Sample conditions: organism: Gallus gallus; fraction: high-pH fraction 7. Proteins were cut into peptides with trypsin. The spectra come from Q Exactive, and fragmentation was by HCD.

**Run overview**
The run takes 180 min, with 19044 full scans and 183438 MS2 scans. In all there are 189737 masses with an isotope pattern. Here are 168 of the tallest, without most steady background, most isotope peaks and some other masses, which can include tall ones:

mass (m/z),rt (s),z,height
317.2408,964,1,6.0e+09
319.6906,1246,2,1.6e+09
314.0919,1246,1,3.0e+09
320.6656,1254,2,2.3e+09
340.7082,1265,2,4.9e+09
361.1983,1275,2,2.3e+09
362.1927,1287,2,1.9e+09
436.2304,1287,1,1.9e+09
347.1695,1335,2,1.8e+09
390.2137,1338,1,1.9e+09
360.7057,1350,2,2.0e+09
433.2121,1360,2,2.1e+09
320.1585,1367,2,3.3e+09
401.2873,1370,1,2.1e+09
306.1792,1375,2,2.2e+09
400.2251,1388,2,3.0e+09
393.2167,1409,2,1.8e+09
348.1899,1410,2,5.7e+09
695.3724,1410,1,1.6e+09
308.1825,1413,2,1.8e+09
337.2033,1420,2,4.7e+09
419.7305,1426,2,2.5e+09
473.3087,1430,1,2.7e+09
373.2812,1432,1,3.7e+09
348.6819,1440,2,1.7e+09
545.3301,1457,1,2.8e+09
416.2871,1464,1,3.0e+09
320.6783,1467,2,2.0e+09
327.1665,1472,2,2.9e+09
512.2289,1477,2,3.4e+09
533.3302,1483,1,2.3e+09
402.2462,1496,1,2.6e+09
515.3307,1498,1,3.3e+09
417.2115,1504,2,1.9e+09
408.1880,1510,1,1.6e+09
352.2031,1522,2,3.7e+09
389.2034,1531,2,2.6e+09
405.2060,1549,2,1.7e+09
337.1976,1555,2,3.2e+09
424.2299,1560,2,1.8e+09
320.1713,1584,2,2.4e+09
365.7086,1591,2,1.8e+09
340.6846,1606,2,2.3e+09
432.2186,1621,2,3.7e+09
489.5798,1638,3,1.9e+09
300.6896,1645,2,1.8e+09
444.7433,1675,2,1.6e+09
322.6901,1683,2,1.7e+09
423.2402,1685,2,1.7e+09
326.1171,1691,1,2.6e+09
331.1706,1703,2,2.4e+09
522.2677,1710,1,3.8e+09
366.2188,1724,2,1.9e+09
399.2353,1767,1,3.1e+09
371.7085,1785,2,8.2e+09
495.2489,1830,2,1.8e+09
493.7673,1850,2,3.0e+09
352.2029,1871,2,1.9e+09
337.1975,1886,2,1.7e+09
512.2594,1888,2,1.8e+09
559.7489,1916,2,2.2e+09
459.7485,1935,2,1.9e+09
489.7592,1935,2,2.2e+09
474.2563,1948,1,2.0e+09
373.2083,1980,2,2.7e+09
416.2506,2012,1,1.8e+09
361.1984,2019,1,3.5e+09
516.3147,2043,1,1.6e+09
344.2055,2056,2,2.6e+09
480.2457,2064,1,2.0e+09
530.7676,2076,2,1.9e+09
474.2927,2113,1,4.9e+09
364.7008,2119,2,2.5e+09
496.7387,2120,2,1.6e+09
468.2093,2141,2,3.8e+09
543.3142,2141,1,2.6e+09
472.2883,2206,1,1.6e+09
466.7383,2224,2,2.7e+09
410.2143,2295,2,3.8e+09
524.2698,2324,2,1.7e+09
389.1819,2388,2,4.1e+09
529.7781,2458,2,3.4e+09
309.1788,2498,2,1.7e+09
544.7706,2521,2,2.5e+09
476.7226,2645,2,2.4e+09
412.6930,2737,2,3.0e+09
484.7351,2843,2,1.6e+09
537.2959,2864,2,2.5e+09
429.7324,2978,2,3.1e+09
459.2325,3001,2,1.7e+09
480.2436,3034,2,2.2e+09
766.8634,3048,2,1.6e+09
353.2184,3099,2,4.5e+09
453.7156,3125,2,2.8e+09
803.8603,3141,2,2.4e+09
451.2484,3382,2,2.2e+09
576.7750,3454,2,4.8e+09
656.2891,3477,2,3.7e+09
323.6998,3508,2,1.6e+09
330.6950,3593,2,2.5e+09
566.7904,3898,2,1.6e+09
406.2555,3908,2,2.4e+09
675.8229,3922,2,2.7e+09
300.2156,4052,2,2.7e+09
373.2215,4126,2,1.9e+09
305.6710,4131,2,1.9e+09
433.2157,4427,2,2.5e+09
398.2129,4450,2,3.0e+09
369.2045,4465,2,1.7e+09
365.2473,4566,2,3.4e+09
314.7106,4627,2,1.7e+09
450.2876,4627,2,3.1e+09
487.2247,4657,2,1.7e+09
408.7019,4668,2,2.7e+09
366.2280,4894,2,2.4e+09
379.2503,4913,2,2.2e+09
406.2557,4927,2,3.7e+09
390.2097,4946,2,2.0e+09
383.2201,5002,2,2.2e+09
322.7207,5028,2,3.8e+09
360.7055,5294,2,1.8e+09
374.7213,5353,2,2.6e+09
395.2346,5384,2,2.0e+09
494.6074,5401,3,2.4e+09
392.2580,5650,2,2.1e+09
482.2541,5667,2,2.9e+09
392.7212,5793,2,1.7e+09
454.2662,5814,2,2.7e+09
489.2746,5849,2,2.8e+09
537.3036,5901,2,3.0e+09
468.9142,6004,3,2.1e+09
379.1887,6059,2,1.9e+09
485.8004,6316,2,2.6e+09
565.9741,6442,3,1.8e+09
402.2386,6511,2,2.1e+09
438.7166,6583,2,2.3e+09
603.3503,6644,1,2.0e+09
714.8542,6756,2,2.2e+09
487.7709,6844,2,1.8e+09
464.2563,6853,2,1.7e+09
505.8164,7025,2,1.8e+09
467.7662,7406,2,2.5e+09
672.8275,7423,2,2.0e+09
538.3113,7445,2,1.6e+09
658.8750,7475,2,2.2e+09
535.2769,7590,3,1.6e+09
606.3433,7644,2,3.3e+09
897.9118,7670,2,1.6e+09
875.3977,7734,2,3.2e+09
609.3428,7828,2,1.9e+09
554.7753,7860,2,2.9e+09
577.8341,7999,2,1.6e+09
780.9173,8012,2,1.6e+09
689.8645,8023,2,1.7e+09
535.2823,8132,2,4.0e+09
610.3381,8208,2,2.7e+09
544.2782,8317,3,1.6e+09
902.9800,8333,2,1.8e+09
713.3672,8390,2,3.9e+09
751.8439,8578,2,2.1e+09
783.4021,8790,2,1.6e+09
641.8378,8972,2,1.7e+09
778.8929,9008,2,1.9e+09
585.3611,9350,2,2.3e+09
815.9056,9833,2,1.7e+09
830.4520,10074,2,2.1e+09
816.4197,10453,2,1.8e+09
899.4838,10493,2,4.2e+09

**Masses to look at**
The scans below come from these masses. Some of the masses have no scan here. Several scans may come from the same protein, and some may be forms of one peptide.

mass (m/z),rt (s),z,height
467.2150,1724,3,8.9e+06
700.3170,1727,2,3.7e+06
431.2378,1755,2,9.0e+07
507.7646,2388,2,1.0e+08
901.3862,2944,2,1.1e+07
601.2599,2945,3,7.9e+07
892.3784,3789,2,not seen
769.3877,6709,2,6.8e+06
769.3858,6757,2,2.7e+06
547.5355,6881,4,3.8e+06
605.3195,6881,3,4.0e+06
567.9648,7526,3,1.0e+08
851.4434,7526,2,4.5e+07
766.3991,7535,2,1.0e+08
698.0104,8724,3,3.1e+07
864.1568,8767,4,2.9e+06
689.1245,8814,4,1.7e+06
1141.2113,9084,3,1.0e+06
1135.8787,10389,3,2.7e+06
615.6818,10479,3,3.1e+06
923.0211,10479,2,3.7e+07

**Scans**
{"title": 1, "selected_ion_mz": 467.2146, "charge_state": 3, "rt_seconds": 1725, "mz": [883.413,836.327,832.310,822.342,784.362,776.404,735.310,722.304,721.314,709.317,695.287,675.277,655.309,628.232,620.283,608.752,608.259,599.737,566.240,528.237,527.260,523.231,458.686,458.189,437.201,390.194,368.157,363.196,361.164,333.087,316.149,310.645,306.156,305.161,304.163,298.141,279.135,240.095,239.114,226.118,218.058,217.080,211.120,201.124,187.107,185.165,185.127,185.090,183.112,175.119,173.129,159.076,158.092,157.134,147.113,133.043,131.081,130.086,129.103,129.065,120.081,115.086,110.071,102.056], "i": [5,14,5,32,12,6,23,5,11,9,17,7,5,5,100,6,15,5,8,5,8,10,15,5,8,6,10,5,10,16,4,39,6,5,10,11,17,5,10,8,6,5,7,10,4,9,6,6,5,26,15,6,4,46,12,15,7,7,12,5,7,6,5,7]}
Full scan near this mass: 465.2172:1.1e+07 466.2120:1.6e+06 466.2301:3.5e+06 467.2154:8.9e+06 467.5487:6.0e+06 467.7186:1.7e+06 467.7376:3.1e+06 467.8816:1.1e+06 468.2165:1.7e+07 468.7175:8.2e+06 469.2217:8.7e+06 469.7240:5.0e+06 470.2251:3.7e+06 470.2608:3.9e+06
Possible peptides:
1. AIC[Carbamidomethyl]GDVEQHNEK | 98%
Peak annotations: immonium E = 102.056; immonium H = 110.071; y1-18 = 129.103; y1-17 = 130.086; immonium C(cam) = 133.043; y1 = 147.113; a2 = 157.134; b2 = 185.127; y3 = 390.194; y4 = 527.260; y9^2+ = 528.237; y10-17^2+ = 599.737; y10^2+ = 608.259; y5 = 655.309; y6 = 784.362; y7 = 883.413

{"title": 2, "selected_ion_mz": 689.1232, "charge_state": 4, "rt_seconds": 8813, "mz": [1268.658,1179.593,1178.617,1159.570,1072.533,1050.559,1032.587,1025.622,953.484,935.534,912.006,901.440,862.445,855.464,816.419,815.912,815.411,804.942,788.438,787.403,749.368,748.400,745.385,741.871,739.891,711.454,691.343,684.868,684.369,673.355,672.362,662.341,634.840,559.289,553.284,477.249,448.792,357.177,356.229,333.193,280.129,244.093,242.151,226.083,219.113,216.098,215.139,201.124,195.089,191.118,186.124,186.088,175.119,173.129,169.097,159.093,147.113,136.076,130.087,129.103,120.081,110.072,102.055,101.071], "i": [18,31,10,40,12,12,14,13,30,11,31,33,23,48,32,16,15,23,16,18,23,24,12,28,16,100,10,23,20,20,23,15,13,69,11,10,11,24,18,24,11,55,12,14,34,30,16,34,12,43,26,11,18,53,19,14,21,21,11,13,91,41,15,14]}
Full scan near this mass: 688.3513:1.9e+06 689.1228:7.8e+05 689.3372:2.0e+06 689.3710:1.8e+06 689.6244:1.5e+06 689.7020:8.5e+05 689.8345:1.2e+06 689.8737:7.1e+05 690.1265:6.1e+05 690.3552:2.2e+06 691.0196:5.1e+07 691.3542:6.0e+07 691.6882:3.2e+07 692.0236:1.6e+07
Possible peptides:
1. HGTVASHPPVQLEEFVEK[Carbamidomethyl]PGGILVR | 40%
Peak annotations: immonium Q = 101.071; immonium E = 102.055; immonium H = 110.072; immonium F = 120.081; y1 = 175.119; b2 = 195.089; y7^2+ = 356.229; y8^2+ = 448.792; b6 = 553.284; prec-17^4+ = 684.868; y7 = 711.454; b14^2+ = 741.871; b8 = 787.403; b15^2+ = 815.411; b15^2+ isotope = 815.912; b15^2+ 2nd isotope = 816.419; y16^2+ = 935.534; y9 = 1025.622; y18^2+ = 1032.587

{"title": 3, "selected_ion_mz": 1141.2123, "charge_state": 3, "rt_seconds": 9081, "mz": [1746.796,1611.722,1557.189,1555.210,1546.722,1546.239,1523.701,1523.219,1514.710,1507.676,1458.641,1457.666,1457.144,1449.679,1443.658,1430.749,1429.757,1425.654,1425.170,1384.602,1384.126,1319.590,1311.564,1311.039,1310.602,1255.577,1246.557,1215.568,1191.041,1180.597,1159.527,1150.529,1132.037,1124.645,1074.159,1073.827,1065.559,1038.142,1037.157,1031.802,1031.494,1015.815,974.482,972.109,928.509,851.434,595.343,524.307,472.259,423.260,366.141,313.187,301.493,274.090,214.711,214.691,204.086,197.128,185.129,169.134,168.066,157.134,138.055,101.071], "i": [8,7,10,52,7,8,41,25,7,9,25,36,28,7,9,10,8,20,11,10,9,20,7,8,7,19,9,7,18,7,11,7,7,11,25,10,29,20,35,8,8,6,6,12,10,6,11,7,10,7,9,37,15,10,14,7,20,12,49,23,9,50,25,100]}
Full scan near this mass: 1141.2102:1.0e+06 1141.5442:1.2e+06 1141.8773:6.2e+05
Possible peptides:
1. ALQPVFQEQGM[Oxidation]TETVHNWEDHGYLATYIK | 90%
Peak annotations: immonium Q = 101.071; a2 = 157.134; internal PV-28 = 169.134; b2 = 185.129; internal PV = 197.128; b3 = 313.187; y3 = 423.260; y4 = 524.307; y5 = 595.343; y8 = 928.509; y9 = 1065.559; y10 = 1180.597; y20^2+ = 1191.041; y21-17^2+ = 1246.557; y22-18^2+ = 1310.602; y22^2+ = 1319.590; b25^2+ = 1449.679; y24^2+ = 1457.144; b13-18 = 1457.666; b13-17 = 1458.641; y26-64^2+ = 1523.219; y26-18^2+ = 1546.239; y26-17^2+ = 1546.722; y26^2+ = 1555.210; y14 = 1746.796

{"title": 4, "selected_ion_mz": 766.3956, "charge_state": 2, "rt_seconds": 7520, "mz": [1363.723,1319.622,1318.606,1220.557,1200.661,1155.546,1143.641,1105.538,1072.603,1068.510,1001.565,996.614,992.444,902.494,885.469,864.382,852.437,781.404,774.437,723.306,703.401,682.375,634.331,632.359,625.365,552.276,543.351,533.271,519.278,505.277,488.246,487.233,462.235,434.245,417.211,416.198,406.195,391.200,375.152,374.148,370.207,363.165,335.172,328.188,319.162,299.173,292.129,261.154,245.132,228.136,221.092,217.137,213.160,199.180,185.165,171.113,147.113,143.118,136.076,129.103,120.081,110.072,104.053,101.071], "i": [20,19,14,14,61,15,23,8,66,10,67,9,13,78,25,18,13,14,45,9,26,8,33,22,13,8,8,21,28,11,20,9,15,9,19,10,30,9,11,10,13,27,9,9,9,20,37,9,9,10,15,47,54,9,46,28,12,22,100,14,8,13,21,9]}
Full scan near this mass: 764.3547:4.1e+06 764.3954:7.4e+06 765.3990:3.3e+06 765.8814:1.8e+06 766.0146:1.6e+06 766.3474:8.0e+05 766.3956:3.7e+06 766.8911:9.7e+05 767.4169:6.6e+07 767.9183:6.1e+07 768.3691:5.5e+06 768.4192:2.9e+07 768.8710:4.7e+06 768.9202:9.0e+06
Possible peptides:
1. VLVDLQSYNDHTK | 80%
Peak annotations: immonium Q = 101.071; immonium H = 110.072; y1-18 = 129.103; immonium Y = 136.076; y1 = 147.113; a2 = 185.165; b2 = 213.160; internal LVD = 328.188; y7 = 864.382; y8 = 992.444; y9 = 1105.538; y10 = 1220.557; y11 = 1319.622

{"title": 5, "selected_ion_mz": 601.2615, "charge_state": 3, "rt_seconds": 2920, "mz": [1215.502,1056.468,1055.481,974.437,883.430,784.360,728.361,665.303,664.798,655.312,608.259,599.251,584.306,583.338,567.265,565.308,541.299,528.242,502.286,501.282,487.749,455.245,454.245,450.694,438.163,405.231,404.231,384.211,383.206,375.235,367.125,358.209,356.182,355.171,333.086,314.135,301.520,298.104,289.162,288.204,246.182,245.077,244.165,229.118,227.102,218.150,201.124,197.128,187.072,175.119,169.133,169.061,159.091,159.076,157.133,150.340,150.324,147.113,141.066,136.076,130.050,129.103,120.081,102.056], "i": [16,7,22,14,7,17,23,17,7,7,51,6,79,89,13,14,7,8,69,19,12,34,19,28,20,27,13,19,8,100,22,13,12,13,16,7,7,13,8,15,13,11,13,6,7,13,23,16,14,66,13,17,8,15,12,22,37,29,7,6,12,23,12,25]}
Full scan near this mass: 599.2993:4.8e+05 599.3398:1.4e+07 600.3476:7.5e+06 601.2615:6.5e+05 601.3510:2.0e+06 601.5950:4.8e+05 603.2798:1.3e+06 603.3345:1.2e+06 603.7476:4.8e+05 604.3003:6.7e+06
Compared with scan 1, this peptide measures about 402.14 Da heavier. Shared peaks include that scan's y1, y5, y6, y7, y9^2+ and y10^2+.
Possible peptides:
1. EGESAIC[Carbamidomethyl]GDVEQHNEK | 99%
Peak annotations: a1 = 102.056; y1-18 = 129.103; y1 = 147.113; a2 = 159.076; b2-18 = 169.061; b2 = 187.072; b3-18 = 298.104; y9^2+ = 528.242; y10-18^2+ = 599.251; y10^2+ = 608.259; y5 = 655.312; y11^2+ = 664.798; y6 = 784.360; y7 = 883.430; y9 = 1055.481; y10 = 1215.502

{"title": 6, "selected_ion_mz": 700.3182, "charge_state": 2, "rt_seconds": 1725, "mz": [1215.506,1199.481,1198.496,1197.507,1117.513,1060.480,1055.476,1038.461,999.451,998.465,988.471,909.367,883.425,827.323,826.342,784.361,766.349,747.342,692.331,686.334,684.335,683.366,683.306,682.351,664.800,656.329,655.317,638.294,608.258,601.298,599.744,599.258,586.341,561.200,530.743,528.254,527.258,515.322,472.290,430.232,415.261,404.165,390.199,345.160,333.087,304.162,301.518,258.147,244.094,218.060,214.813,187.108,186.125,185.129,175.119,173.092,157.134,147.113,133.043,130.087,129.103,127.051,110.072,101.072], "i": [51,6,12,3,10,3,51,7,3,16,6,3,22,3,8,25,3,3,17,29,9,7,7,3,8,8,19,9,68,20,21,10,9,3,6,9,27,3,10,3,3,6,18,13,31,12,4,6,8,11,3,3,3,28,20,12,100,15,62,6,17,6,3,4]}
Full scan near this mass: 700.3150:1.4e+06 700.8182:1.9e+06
The same neutral mass as scan 1, in a different charge state and at about the same time. Shared peaks include scan 1's b2, y1, y3, y4, y5, y6, y7 and y10^2+.
Possible peptides:
1. AIC[Carbamidomethyl]GDVEQHNEK | 99%
Peak annotations: immonium Q = 101.072; immonium H = 110.072; y1-18 = 129.103; y1-17 = 130.087; immonium C(cam) = 133.043; y1 = 147.113; a2 = 157.134; b2 = 185.129; internal C[Carbamidomethyl]G = 218.060; internal NE = 244.094; y2-18 = 258.147; internal C[Carbamidomethyl]GD = 333.087; b3 = 345.160; y3 = 390.199; y4 = 527.258; y10-18^2+ = 599.258; y10-17^2+ = 599.744; y10^2+ = 608.258; y5-17 = 638.294; y5 = 655.317; y11^2+ = 664.800; y6-18 = 766.349; y6 = 784.361; y7 = 883.425; y8 = 998.465; y9 = 1055.476; y10-18 = 1197.507; y10 = 1215.506

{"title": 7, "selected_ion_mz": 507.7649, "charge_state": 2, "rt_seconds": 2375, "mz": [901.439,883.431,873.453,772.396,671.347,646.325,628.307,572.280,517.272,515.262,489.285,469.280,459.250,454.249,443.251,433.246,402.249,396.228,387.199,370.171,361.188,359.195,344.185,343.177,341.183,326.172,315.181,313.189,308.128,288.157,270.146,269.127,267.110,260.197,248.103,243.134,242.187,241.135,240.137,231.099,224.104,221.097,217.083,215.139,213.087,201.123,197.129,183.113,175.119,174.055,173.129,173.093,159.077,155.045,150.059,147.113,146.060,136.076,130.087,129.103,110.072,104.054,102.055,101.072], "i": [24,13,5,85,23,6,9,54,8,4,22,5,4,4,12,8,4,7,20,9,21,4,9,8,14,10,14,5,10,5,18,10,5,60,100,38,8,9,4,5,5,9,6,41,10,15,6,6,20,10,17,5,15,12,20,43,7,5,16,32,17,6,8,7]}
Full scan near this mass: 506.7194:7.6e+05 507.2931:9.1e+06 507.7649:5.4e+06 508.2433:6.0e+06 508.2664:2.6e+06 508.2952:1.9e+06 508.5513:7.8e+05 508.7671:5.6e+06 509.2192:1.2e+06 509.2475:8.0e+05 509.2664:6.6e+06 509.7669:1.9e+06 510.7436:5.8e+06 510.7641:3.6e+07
Possible peptides:
1. IETVGQPDR | 99%
Peak annotations: immonium Q = 101.072; immonium E = 102.055; y1 = 175.119; a2 = 215.139; b2 = 243.134; b3-18 = 326.172; b3 = 344.185; y3-17 = 370.171; y3 = 387.199; b4 = 443.251; y4 = 515.262; y5 = 572.280; y6 = 671.347; y7 = 772.396; y8-18 = 883.431; y8 = 901.439

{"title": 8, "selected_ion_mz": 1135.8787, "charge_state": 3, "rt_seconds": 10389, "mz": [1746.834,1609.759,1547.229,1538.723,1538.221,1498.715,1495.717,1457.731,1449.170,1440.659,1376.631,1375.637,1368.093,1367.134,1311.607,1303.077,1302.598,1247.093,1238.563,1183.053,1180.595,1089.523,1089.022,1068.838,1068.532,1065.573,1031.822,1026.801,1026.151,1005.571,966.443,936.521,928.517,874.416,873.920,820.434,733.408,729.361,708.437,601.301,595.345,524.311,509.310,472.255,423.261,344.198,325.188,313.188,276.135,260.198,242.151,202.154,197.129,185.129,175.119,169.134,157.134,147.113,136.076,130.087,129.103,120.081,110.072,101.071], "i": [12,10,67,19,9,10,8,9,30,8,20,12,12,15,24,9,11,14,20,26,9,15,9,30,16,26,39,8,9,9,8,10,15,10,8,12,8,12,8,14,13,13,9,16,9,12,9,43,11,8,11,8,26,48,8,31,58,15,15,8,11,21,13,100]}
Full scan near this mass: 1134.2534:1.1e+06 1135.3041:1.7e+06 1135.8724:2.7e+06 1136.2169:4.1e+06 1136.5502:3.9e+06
Compared with scan 3, this peptide measures about 16.00 Da lighter. The peaks in common include that scan's b3, y3, y4, y5, y8, y9, y10 and y14. Shifted by that mass, divided by the ion's charge: that scan's y20^2+ to 1183.053, y22^2+ to 1311.607, y24^2+ to 1449.170, y26^2+ to 1547.229.
Possible peptides:
1. ALQPVFQEQGMTETVHNWEDHGYLATYIK | 99%
Peak annotations: immonium Q = 101.071; immonium H = 110.072; immonium F = 120.081; y1-18 = 129.103; y1-17 = 130.087; immonium Y = 136.076; y1 = 147.113; a2 = 157.134; internal PV-28 = 169.134; b2 = 185.129; internal PV = 197.129; internal LQ = 242.151; y2 = 260.198; internal FQ = 276.135; b3 = 313.188; internal QPV = 325.188; internal PVF = 344.198; y3 = 423.261; internal QPVF = 472.255; b5 = 509.310; y4 = 524.311; y5 = 595.345; internal PVFQE = 601.301; y6 = 708.437; internal PVFQEQ = 729.361; y14^2+ = 873.920; y14^2+ isotope = 874.416; y8 = 928.517; y26^3+ = 1031.822; y9 = 1065.573; y18^2+ = 1089.022; y18^2+ isotope = 1089.523; y10 = 1180.595; y20^2+ = 1183.053; y21-17^2+ = 1238.563; y21^2+ = 1247.093; y22-18^2+ = 1302.598; y22-17^2+ = 1303.077; y22^2+ = 1311.607; y23-17^2+ = 1367.134; y23^2+ = 1375.637; y24-17^2+ = 1440.659; y24^2+ = 1449.170; y12 = 1495.717; y25^2+ = 1498.715; y26-18^2+ = 1538.221; y26-17^2+ = 1538.723; y26^2+ = 1547.229; y13 = 1609.759; y14 = 1746.834

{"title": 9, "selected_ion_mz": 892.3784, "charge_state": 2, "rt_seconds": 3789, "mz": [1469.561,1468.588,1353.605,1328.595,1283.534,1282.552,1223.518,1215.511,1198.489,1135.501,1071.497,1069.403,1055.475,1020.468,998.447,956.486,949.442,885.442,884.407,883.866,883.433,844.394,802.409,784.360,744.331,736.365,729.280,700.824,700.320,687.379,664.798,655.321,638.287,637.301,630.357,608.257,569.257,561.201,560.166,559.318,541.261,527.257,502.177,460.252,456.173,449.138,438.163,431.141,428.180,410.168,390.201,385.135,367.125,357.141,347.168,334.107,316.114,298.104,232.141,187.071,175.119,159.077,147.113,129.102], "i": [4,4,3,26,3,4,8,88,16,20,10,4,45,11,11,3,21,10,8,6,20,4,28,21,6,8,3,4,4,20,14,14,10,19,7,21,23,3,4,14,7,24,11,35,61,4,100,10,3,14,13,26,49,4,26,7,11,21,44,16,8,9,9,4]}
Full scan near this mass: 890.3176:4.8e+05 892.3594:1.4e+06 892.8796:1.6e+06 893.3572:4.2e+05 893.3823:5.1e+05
Against scan 5, this peptide measures about 18.02 Da lighter. Recurring here: scan 5's y1, y5, y6, y7, y9, y10, y10^2+ and y11^2+.
Possible peptides:
1. EGES[Dehydrated]AIC[Carbamidomethyl]GDVEQHNEK | 85%
Peak annotations: y1-18 = 129.102; y1 = 147.113; a2 = 159.077; b2 = 187.071; b3-18 = 298.104; b3 = 316.114; a4 = 357.141; b4-18 = 367.125; b4 = 385.135; y3 = 390.201; a5 = 428.180; b5-18 = 438.163; b5 = 456.173; y4 = 527.257; a6 = 541.261; b6 = 569.257; y10^2+ = 608.257; y5-18 = 637.301; y5-17 = 638.287; y5 = 655.321; y11^2+ = 664.798; y12^2+ = 700.320; y12^2+ isotope = 700.824; b7 = 729.280; y6 = 784.360; y7 = 883.433; prec-17^2+ = 883.866; y8 = 998.447; y9 = 1055.475; y10-17 = 1198.489; y10 = 1215.511; y11 = 1328.595

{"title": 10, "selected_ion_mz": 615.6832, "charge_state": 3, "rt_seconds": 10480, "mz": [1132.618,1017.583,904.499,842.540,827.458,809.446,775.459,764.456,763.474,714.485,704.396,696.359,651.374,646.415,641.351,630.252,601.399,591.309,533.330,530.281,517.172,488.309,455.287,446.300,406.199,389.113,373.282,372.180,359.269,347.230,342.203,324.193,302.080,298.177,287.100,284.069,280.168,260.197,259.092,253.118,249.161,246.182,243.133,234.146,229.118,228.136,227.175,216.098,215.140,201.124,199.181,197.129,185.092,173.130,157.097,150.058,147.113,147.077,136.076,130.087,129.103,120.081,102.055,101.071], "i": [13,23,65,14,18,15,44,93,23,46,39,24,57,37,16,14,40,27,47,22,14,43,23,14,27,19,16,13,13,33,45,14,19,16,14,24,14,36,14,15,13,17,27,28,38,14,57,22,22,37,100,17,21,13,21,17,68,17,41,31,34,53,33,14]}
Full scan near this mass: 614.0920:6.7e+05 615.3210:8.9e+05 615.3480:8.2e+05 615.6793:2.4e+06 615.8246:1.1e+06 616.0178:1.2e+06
Possible peptides:
1. EVLILGGGDGGILYEIVK | 99%
Peak annotations: a1 = 102.055; y1-18 = 129.103; y1-17 = 130.087; immonium Y = 136.076; y1 = 147.113; a2 = 201.124; internal LGG = 228.136; b2 = 229.118; y2 = 246.182; internal GGGD = 287.100; b3-18 = 324.193; b3 = 342.203; y3 = 359.269; internal LYE = 406.199; b4 = 455.287; y4 = 488.309; y5 = 651.374; y6 = 764.456
Likely interfering peptide: IISSEPSLLEEISVLSK, charge 3, m/z 615.35; its peaks: b2 = 227.175; y2 = 234.146; y3 = 347.230; y4 = 446.300; b5 = 530.281; y5 = 533.330; y6 = 646.415; y7 = 775.459; b8 = 827.458; y8 = 904.499; y9 = 1017.583

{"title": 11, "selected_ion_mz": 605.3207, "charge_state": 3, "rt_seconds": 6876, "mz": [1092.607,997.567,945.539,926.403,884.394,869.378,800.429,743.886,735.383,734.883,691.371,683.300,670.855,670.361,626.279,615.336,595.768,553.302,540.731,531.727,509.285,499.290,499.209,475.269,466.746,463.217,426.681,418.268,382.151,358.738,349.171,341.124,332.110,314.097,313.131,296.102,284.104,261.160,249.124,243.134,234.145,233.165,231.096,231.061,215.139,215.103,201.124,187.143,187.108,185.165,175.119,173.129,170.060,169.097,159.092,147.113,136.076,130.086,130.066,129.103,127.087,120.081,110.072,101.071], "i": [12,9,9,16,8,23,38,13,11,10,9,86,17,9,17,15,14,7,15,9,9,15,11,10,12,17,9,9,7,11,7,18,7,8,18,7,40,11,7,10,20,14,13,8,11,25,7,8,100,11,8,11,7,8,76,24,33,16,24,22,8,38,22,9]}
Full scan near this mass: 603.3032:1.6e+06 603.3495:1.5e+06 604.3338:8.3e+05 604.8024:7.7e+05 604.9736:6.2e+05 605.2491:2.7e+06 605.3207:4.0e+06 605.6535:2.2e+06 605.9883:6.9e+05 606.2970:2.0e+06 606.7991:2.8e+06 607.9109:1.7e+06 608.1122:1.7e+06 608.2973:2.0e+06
Possible peptides:
1. DVLEQHFNDLK[Carbamidomethyl]GTLK | 70%
Peak annotations: immonium Q = 101.071; immonium H = 110.072; immonium F = 120.081; y1-18 = 129.103; y1-17 = 130.086; y1 = 147.113; a2 = 187.108; y4-17^2+ = 201.124; b2 = 215.103; y6^2+ = 358.738; y4 = 418.268; y10^2+ = 615.336; y11-18^2+ = 670.361; y11-17^2+ = 670.855; y12-18^2+ = 734.883; y12-18^2+ isotope = 735.383; y12^2+ = 743.886; y13^2+ = 800.429; y8 = 945.539; y9 = 1092.607

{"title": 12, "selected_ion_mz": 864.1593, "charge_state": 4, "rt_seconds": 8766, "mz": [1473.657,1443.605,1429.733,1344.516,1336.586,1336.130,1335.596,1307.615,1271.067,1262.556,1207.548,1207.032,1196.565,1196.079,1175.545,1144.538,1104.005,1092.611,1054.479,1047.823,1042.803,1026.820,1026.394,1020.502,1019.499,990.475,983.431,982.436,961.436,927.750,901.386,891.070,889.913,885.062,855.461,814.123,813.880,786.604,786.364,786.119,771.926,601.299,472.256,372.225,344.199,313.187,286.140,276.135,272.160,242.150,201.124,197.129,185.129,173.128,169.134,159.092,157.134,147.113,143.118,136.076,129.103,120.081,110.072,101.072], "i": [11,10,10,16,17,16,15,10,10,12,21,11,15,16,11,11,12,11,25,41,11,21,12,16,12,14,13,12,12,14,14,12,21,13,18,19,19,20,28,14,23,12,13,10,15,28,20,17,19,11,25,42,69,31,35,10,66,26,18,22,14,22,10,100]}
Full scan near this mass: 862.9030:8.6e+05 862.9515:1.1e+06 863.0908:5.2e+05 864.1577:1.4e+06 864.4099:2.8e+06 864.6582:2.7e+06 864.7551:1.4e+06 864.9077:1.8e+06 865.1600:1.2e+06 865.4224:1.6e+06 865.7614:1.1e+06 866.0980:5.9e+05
Possible peptides:
1. ALQPVFQEQGM[Oxidation]TETVHNW[Dioxidation]EDHGYLATYIK | 30%
Peak annotations: immonium Q = 101.072; immonium H = 110.072; immonium F = 120.081; y1-18 = 129.103; immonium Y = 136.076; y1 = 147.113; a2 = 157.134; immonium W = 159.092; b2 = 185.129; b3 = 313.187; internal PVF = 344.199; internal QPVF = 472.256; internal PVFQE = 601.299; y14^2+ = 889.913; y24^3+ = 982.436; y26^3+ = 1047.823; y17^2+ = 1054.479; y20^2+ = 1207.032; y21-17^2+ = 1262.556; y21^2+ = 1271.067; y22^2+ = 1335.596

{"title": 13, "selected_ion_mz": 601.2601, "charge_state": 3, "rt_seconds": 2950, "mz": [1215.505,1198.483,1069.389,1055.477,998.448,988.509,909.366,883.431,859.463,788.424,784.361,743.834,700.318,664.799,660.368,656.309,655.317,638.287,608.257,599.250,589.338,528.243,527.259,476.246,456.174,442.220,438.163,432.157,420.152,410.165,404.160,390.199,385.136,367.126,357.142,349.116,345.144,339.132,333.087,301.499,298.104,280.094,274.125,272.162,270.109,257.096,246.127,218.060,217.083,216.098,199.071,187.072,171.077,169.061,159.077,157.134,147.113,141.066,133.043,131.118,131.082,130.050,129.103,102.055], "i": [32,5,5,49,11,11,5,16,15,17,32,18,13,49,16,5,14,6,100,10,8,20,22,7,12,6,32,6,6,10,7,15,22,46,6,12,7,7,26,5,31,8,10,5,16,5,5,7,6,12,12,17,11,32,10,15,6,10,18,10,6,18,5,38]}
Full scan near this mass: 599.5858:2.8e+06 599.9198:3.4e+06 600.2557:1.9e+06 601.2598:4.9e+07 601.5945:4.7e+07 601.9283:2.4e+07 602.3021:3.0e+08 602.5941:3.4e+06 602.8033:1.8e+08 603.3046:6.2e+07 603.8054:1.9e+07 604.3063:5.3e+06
Same precursor as scan 5. Recurring here: scan 5's y5, y6, y7, y9, y9^2+, y10, y10^2+ and y11^2+.
Possible peptides:
1. EGESAIC[Carbamidomethyl]GDVEQHNEK | 99%
Peak annotations: a1 = 102.055; y1-18 = 129.103; immonium C(cam) = 133.043; y1 = 147.113; a2 = 159.077; b2-18 = 169.061; b2 = 187.072; internal ES-18 = 199.071; internal ES = 217.083; internal C[Carbamidomethyl]G = 218.060; internal SAI = 272.162; b3-18 = 298.104; internal C[Carbamidomethyl]GD = 333.087; b4-18 = 385.136; y3 = 390.199; internal C[Carbamidomethyl]GDV = 432.157; y7^2+ = 442.220; b5-18 = 456.174; y4 = 527.259; y9^2+ = 528.243; y10-18^2+ = 599.250; y10^2+ = 608.257; y5-17 = 638.287; y5 = 655.317; y11^2+ = 664.799; y12^2+ = 700.318; y13^2+ = 743.834; y6 = 784.361; y7 = 883.431; y8 = 998.448; y9 = 1055.477; y10-17 = 1198.483; y10 = 1215.505

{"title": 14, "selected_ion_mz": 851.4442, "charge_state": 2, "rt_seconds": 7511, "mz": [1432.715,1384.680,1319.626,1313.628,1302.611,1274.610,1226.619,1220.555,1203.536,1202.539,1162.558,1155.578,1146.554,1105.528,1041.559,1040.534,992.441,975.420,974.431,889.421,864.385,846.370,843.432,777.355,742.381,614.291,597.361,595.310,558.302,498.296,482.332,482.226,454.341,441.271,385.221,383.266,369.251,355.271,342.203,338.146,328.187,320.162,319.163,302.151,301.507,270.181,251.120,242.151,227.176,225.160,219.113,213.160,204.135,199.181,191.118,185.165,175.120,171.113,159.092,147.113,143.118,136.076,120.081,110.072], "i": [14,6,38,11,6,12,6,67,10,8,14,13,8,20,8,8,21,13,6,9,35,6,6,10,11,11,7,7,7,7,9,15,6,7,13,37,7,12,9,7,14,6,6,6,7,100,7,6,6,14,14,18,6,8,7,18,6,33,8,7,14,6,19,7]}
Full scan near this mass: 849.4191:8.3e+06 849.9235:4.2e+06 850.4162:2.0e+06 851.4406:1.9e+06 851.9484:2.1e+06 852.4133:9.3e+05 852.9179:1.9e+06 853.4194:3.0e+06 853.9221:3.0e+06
Possible peptides:
1. GLVLVDLQSYNDHTK | 99%
Peak annotations: immonium H = 110.072; immonium Y = 136.076; a2 = 143.118; y1 = 147.113; b2 = 171.113; internal LV-28 = 185.165; internal LV = 213.160; internal LQ = 242.151; b3 = 270.181; internal LVD = 328.187; a4 = 355.271; b4 = 383.266; y3 = 385.221; internal LVDL = 441.271; a5 = 454.341; b5 = 482.332; b6 = 597.361; y5 = 614.291; y6 = 777.355; y7-18 = 846.370; y7 = 864.385; y8-18 = 974.431; y8-17 = 975.420; y8 = 992.441; y9 = 1105.528; y10-18 = 1202.539; y10-17 = 1203.536; y10 = 1220.555; y11 = 1319.626; y12 = 1432.715

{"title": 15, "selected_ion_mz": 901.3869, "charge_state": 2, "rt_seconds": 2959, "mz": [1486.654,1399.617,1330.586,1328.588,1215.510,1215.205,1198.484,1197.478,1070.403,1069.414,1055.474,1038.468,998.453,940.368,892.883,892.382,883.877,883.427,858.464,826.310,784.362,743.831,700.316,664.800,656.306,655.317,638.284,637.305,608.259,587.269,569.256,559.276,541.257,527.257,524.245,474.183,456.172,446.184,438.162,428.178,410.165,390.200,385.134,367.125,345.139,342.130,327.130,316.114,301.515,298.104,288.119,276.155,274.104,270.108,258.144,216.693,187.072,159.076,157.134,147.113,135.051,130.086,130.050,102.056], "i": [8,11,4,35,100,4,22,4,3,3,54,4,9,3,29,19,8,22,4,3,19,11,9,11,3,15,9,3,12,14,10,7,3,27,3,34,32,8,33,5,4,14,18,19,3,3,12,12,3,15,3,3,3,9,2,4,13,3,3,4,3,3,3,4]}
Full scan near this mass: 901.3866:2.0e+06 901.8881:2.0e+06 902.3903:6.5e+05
Same neutral mass as scan 13, in a different charge state and at about the same time. Recurring here: that scan's y7, y8, y9, y10, y10^2+, y11^2+, y12^2+ and y13^2+.
Possible peptides:
1. EGESAIC[Carbamidomethyl]GDVEQHNEK | 99%
Peak annotations: a1 = 102.056; y1-17 = 130.086; y1 = 147.113; a2 = 159.076; b2 = 187.072; y2-18 = 258.144; internal GES = 274.104; y2 = 276.155; a3 = 288.119; b3-18 = 298.104; b3 = 316.114; internal GESA = 345.139; b4-18 = 385.134; y3 = 390.200; b5-18 = 456.172; b5 = 474.183; y4 = 527.257; a6 = 559.276; b6-18 = 569.256; b6 = 587.269; y10^2+ = 608.259; y5-18 = 637.305; y5-17 = 638.284; y5 = 655.317; y11^2+ = 664.800; y12^2+ = 700.316; y13^2+ = 743.831; y6 = 784.362; y7 = 883.427; prec-18^2+ = 892.382; prec-17^2+ = 892.883; y8 = 998.453; y9 = 1055.474; y10-17 = 1198.484; y10 = 1215.510; y11 = 1328.588; y12 = 1399.617; y13 = 1486.654

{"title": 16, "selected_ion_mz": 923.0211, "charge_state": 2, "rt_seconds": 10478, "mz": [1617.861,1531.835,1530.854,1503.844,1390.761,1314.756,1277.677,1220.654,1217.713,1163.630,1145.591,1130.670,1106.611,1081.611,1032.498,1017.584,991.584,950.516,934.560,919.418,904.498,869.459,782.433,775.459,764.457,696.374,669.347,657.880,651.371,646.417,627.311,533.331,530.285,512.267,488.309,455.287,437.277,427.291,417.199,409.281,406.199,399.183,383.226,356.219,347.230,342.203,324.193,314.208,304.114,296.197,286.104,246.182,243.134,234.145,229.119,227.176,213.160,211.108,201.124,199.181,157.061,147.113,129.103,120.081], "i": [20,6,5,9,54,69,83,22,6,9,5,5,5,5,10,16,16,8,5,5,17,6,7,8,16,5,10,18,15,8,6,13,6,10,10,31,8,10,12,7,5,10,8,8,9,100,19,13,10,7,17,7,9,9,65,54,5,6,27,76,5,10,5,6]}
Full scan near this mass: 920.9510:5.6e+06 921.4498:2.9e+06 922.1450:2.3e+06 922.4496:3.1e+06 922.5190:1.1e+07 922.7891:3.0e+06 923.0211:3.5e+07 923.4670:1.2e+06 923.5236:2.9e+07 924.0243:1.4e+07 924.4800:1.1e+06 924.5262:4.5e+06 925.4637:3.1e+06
Same neutral mass as scan 10, in a different charge state and at about the same time. Shared peaks include that scan's b2, b3, b4, y1, y2, y4, y5 and y6.
Possible peptides:
1. EVLILGGGDGGILYEIVK | 99%
Peak annotations: y1-18 = 129.103; y1 = 147.113; internal LI-28 = 199.181; a2 = 201.124; b2-18 = 211.108; internal VL = 213.160; internal LI = 227.176; b2 = 229.119; internal EI = 243.134; y2 = 246.182; a3 = 314.208; b3-18 = 324.193; b3 = 342.203; internal LYE = 406.199; a4 = 427.291; b4-18 = 437.277; b4 = 455.287; y4 = 488.309; y5 = 651.371; y6 = 764.457; y8 = 934.560; y9 = 991.584; y10 = 1106.611; y11 = 1163.630; y12 = 1220.654; y13 = 1277.677; y14 = 1390.761; y15 = 1503.844

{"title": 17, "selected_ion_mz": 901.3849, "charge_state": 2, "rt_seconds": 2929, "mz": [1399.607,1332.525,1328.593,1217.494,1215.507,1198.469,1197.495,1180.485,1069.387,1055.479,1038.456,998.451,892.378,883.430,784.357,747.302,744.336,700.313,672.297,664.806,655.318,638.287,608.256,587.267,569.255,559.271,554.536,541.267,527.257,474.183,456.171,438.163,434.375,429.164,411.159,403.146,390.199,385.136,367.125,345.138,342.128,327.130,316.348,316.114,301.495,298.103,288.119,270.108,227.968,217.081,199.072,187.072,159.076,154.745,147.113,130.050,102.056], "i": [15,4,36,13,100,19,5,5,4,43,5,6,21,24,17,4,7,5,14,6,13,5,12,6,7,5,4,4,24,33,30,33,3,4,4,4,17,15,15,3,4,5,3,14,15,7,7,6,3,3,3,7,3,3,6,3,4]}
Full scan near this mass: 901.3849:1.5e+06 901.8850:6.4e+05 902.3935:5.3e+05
The same neutral mass as scan 13, in a different charge state and at about the same time. The peaks in common include that scan's y6, y7, y8, y9, y10, y10^2+, y11^2+ and y12^2+.
Possible peptides:
1. EGESAIC[Carbamidomethyl]GDVEQHNEK | 99%
Peak annotations: a1 = 102.056; y1 = 147.113; a2 = 159.076; b2 = 187.072; internal ES-18 = 199.072; internal ES = 217.081; a3 = 288.119; b3-18 = 298.103; b3 = 316.114; internal GESA = 345.138; b4-18 = 385.136; y3 = 390.199; b4 = 403.146; b5-18 = 456.171; b5 = 474.183; y4 = 527.257; a6 = 559.271; b6-18 = 569.255; b6 = 587.267; y10^2+ = 608.256; y5-17 = 638.287; y5 = 655.318; y11^2+ = 664.806; y12^2+ = 700.313; b7 = 747.302; y6 = 784.357; y7 = 883.430; prec-18^2+ = 892.378; y8 = 998.451; y9-17 = 1038.456; y9 = 1055.479; y10-18 = 1197.495; y10-17 = 1198.469; y10 = 1215.507; y11 = 1328.593

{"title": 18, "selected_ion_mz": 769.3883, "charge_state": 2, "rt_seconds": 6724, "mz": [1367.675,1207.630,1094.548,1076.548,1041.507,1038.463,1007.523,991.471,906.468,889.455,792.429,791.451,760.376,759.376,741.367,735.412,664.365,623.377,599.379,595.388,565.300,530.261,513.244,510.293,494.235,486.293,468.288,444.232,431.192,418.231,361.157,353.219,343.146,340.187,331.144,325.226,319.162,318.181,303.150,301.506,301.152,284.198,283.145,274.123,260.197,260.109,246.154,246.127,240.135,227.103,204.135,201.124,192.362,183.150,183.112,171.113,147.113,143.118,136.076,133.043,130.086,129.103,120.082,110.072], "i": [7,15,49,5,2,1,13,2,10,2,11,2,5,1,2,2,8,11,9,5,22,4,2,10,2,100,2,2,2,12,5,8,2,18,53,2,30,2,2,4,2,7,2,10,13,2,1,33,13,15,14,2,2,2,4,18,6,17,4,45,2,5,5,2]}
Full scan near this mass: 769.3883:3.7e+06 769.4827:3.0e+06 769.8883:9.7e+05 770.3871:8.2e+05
Possible peptides:
1. AVC[Carbamidomethyl]ISTNGAVFVN[Deamidated]GK | 99%
Peak annotations: immonium F = 120.082; y1-18 = 129.103; y1-17 = 130.086; immonium C(cam) = 133.043; a2 = 143.118; y1 = 147.113; b2 = 171.113; internal IS-18 = 183.112; internal IS = 201.124; y2 = 204.135; internal C[Carbamidomethyl]I-28 = 246.127; internal VC[Carbamidomethyl] = 260.109; internal C[Carbamidomethyl]I = 274.123; y3-18 = 301.152; a3 = 303.150; internal AVF = 318.181; y3 = 319.162; b3 = 331.144; internal C[Carbamidomethyl]IS-18 = 343.146; internal C[Carbamidomethyl]IS = 361.157; y4 = 418.231; b4 = 444.232; b5-18 = 513.244; y5 = 565.300; y6 = 664.365; y7 = 735.412; prec-18^2+ = 760.376; y8 = 792.429; y9-17 = 889.455; y9 = 906.468; y10 = 1007.523; y11-18 = 1076.548; y11 = 1094.548; y12 = 1207.630; y13 = 1367.675

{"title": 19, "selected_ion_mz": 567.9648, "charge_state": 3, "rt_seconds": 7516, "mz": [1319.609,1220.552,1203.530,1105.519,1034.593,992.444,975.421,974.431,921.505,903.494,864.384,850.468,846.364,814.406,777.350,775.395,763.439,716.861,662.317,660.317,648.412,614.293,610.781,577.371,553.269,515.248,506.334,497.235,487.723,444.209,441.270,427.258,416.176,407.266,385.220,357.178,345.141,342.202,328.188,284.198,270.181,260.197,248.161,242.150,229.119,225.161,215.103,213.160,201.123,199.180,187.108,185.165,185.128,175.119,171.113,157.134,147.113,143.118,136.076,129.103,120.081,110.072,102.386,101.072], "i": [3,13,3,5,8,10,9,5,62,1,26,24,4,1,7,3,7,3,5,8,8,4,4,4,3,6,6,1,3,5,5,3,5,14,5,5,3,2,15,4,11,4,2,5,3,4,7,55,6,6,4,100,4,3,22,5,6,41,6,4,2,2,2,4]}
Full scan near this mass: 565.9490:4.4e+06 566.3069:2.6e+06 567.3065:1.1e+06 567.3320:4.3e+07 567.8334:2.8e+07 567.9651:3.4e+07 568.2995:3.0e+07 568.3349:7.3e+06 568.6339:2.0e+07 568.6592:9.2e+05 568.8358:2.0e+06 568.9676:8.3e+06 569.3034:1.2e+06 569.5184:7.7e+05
Same neutral mass as scan 14, in a different charge state and at about the same time. The peaks in common include that scan's y3, y5, y6, y7, y8, y9, y10 and y11.
Possible peptides:
1. GLVLVDLQSYNDHTK | 99%
Peak annotations: immonium Q = 101.072; immonium H = 110.072; y1-18 = 129.103; immonium Y = 136.076; a2 = 143.118; y1 = 147.113; b2 = 171.113; y2 = 248.161; b3 = 270.181; internal LVD = 328.188; internal DLQ = 357.178; y3 = 385.220; internal VLVD = 427.258; internal LVDL = 441.270; internal DLQS = 444.209; y8-18^2+ = 487.723; y9^2+ = 553.269; y10^2+ = 610.781; y5 = 614.293; y11^2+ = 660.317; y12^2+ = 716.861; y6 = 777.350; y7-18 = 846.364; y7 = 864.384; y8-18 = 974.431; y8-17 = 975.421; y8 = 992.444; y9 = 1105.519; y10-17 = 1203.530; y10 = 1220.552; y11 = 1319.609

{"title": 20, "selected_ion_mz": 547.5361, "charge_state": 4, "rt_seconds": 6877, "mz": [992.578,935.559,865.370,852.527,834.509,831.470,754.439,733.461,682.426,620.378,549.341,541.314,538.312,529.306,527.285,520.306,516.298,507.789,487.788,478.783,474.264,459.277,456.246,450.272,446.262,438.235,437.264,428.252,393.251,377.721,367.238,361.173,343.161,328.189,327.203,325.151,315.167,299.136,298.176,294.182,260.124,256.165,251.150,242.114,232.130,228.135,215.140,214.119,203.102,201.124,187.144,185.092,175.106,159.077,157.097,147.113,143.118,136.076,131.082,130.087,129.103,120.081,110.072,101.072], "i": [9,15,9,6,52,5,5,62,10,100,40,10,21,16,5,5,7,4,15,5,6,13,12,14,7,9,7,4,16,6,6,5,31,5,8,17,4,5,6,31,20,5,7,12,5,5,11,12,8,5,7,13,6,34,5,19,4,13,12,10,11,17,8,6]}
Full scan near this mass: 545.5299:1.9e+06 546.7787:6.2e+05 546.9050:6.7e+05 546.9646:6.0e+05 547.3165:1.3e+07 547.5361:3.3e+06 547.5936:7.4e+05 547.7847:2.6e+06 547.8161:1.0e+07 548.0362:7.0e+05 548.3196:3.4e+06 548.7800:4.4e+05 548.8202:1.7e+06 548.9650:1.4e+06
Possible peptides:
1. IHPHGLVLVDLQSYN[Deamidated]DHTK | 60%
Peak annotations: immonium Q = 101.072; immonium H = 110.072; y1-18 = 129.103; y1-17 = 130.087; immonium Y = 136.076; y1 = 147.113; y4-17^2+ = 242.114; b2 = 251.150; y5-18^2+ = 299.136; b6^2+ = 328.189; b7^2+ = 377.721; b10^2+ = 541.314; b7 = 754.439; y7 = 865.370

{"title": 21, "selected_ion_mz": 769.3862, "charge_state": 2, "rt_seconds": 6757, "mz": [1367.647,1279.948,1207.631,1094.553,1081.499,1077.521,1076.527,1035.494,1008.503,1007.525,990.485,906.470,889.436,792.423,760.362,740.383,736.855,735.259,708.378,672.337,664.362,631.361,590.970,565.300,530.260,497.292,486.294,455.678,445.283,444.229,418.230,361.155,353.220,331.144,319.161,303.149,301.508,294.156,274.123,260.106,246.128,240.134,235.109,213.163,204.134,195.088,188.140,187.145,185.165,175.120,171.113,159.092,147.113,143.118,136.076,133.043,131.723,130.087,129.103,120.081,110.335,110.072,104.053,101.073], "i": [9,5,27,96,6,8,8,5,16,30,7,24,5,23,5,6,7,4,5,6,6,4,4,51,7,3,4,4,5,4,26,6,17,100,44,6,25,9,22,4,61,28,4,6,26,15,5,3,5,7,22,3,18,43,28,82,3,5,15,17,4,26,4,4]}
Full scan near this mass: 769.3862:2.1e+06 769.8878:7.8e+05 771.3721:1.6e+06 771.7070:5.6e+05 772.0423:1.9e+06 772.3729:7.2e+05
Same precursor as scan 18. Recurring here: that scan's y5, y6, y8, y9, y10, y11, y12 and y13.
Possible peptides:
1. AVC[Carbamidomethyl]ISTNGAVFVN[Deamidated]GK | 99%
Peak annotations: immonium F = 120.081; y1-18 = 129.103; y1-17 = 130.087; immonium C(cam) = 133.043; a2 = 143.118; y1 = 147.113; b2 = 171.113; y2 = 204.134; internal C[Carbamidomethyl]I-28 = 246.128; internal VC[Carbamidomethyl] = 260.106; internal C[Carbamidomethyl]I = 274.123; a3 = 303.149; y3 = 319.161; b3 = 331.144; internal C[Carbamidomethyl]IS = 361.155; y4 = 418.230; b4 = 444.229; y5 = 565.300; y6 = 664.362; y8 = 792.423; y9-17 = 889.436; y9 = 906.470; y10-17 = 990.485; y10 = 1007.525; y11-18 = 1076.527; y11-17 = 1077.521; y11 = 1094.553; y12 = 1207.631; y13 = 1367.647

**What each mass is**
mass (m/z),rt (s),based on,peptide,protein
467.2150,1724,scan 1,AIC[Carbamidomethyl]GDVEQHNEK,CRLF3
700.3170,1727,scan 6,AIC[Carbamidomethyl]GDVEQHNEK,CRLF3
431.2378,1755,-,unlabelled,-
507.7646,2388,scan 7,IETVGQPDR,CRLF3
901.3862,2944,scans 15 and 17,EGESAIC[Carbamidomethyl]GDVEQHNEK,CRLF3
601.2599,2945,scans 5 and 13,EGESAIC[Carbamidomethyl]GDVEQHNEK,CRLF3
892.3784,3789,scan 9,EGES[Dehydrated]AIC[Carbamidomethyl]GDVEQHNEK,CRLF3
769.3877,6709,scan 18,AVC[Carbamidomethyl]ISTNGAVFVN[Deamidated]GK,CRLF3
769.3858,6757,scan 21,AVC[Carbamidomethyl]ISTNGAVFVN[Deamidated]GK,CRLF3
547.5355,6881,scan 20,IHPHGLVLVDLQSYN[Deamidated]DHTK (uncertain),"SMS, if the peptide is right"
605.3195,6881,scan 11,DVLEQHFNDLK[Carbamidomethyl]GTLK (uncertain),"CRLF3, if the peptide is right"
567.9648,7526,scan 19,GLVLVDLQSYNDHTK,SMS
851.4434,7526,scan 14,GLVLVDLQSYNDHTK,SMS
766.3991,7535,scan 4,VLVDLQSYNDHTK (uncertain),"SMS, if the peptide is right"
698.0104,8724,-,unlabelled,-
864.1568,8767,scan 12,ALQPVFQEQGM[Oxidation]TETVHNW[Dioxidation]EDHGYLATYIK (only a guess),"SMS, if the peptide is right"
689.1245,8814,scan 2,HGTVASHPPVQLEEFVEK[Carbamidomethyl]PGGILVR (only a guess),"CRLF3, if the peptide is right"
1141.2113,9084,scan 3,ALQPVFQEQGM[Oxidation]TETVHNWEDHGYLATYIK,SMS
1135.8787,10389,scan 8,ALQPVFQEQGMTETVHNWEDHGYLATYIK,SMS
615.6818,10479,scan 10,EVLILGGGDGGILYEIVK,SMS
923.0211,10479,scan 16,EVLILGGGDGGILYEIVK,SMS

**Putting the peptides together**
- Scans 1, 5, 6, 7, 9, 13, 15, 17, 18 and 21: 4 peptides of Cytokine receptor-like factor 3 (CRLF3, A0A8V1ADY2). These scans cover residues 122-137, 331-339 and 361-375 of its 451 residues. Scans 2 and 11 may belong here too.
- Scans 3, 8, 10, 14, 16 and 19: 3 peptides of Spermine synthase (SMS, F1NBG8). These scans cover residues 25-53, 67-81 and 193-210 of its 367 residues. Scans 4, 12 and 20 may belong here too.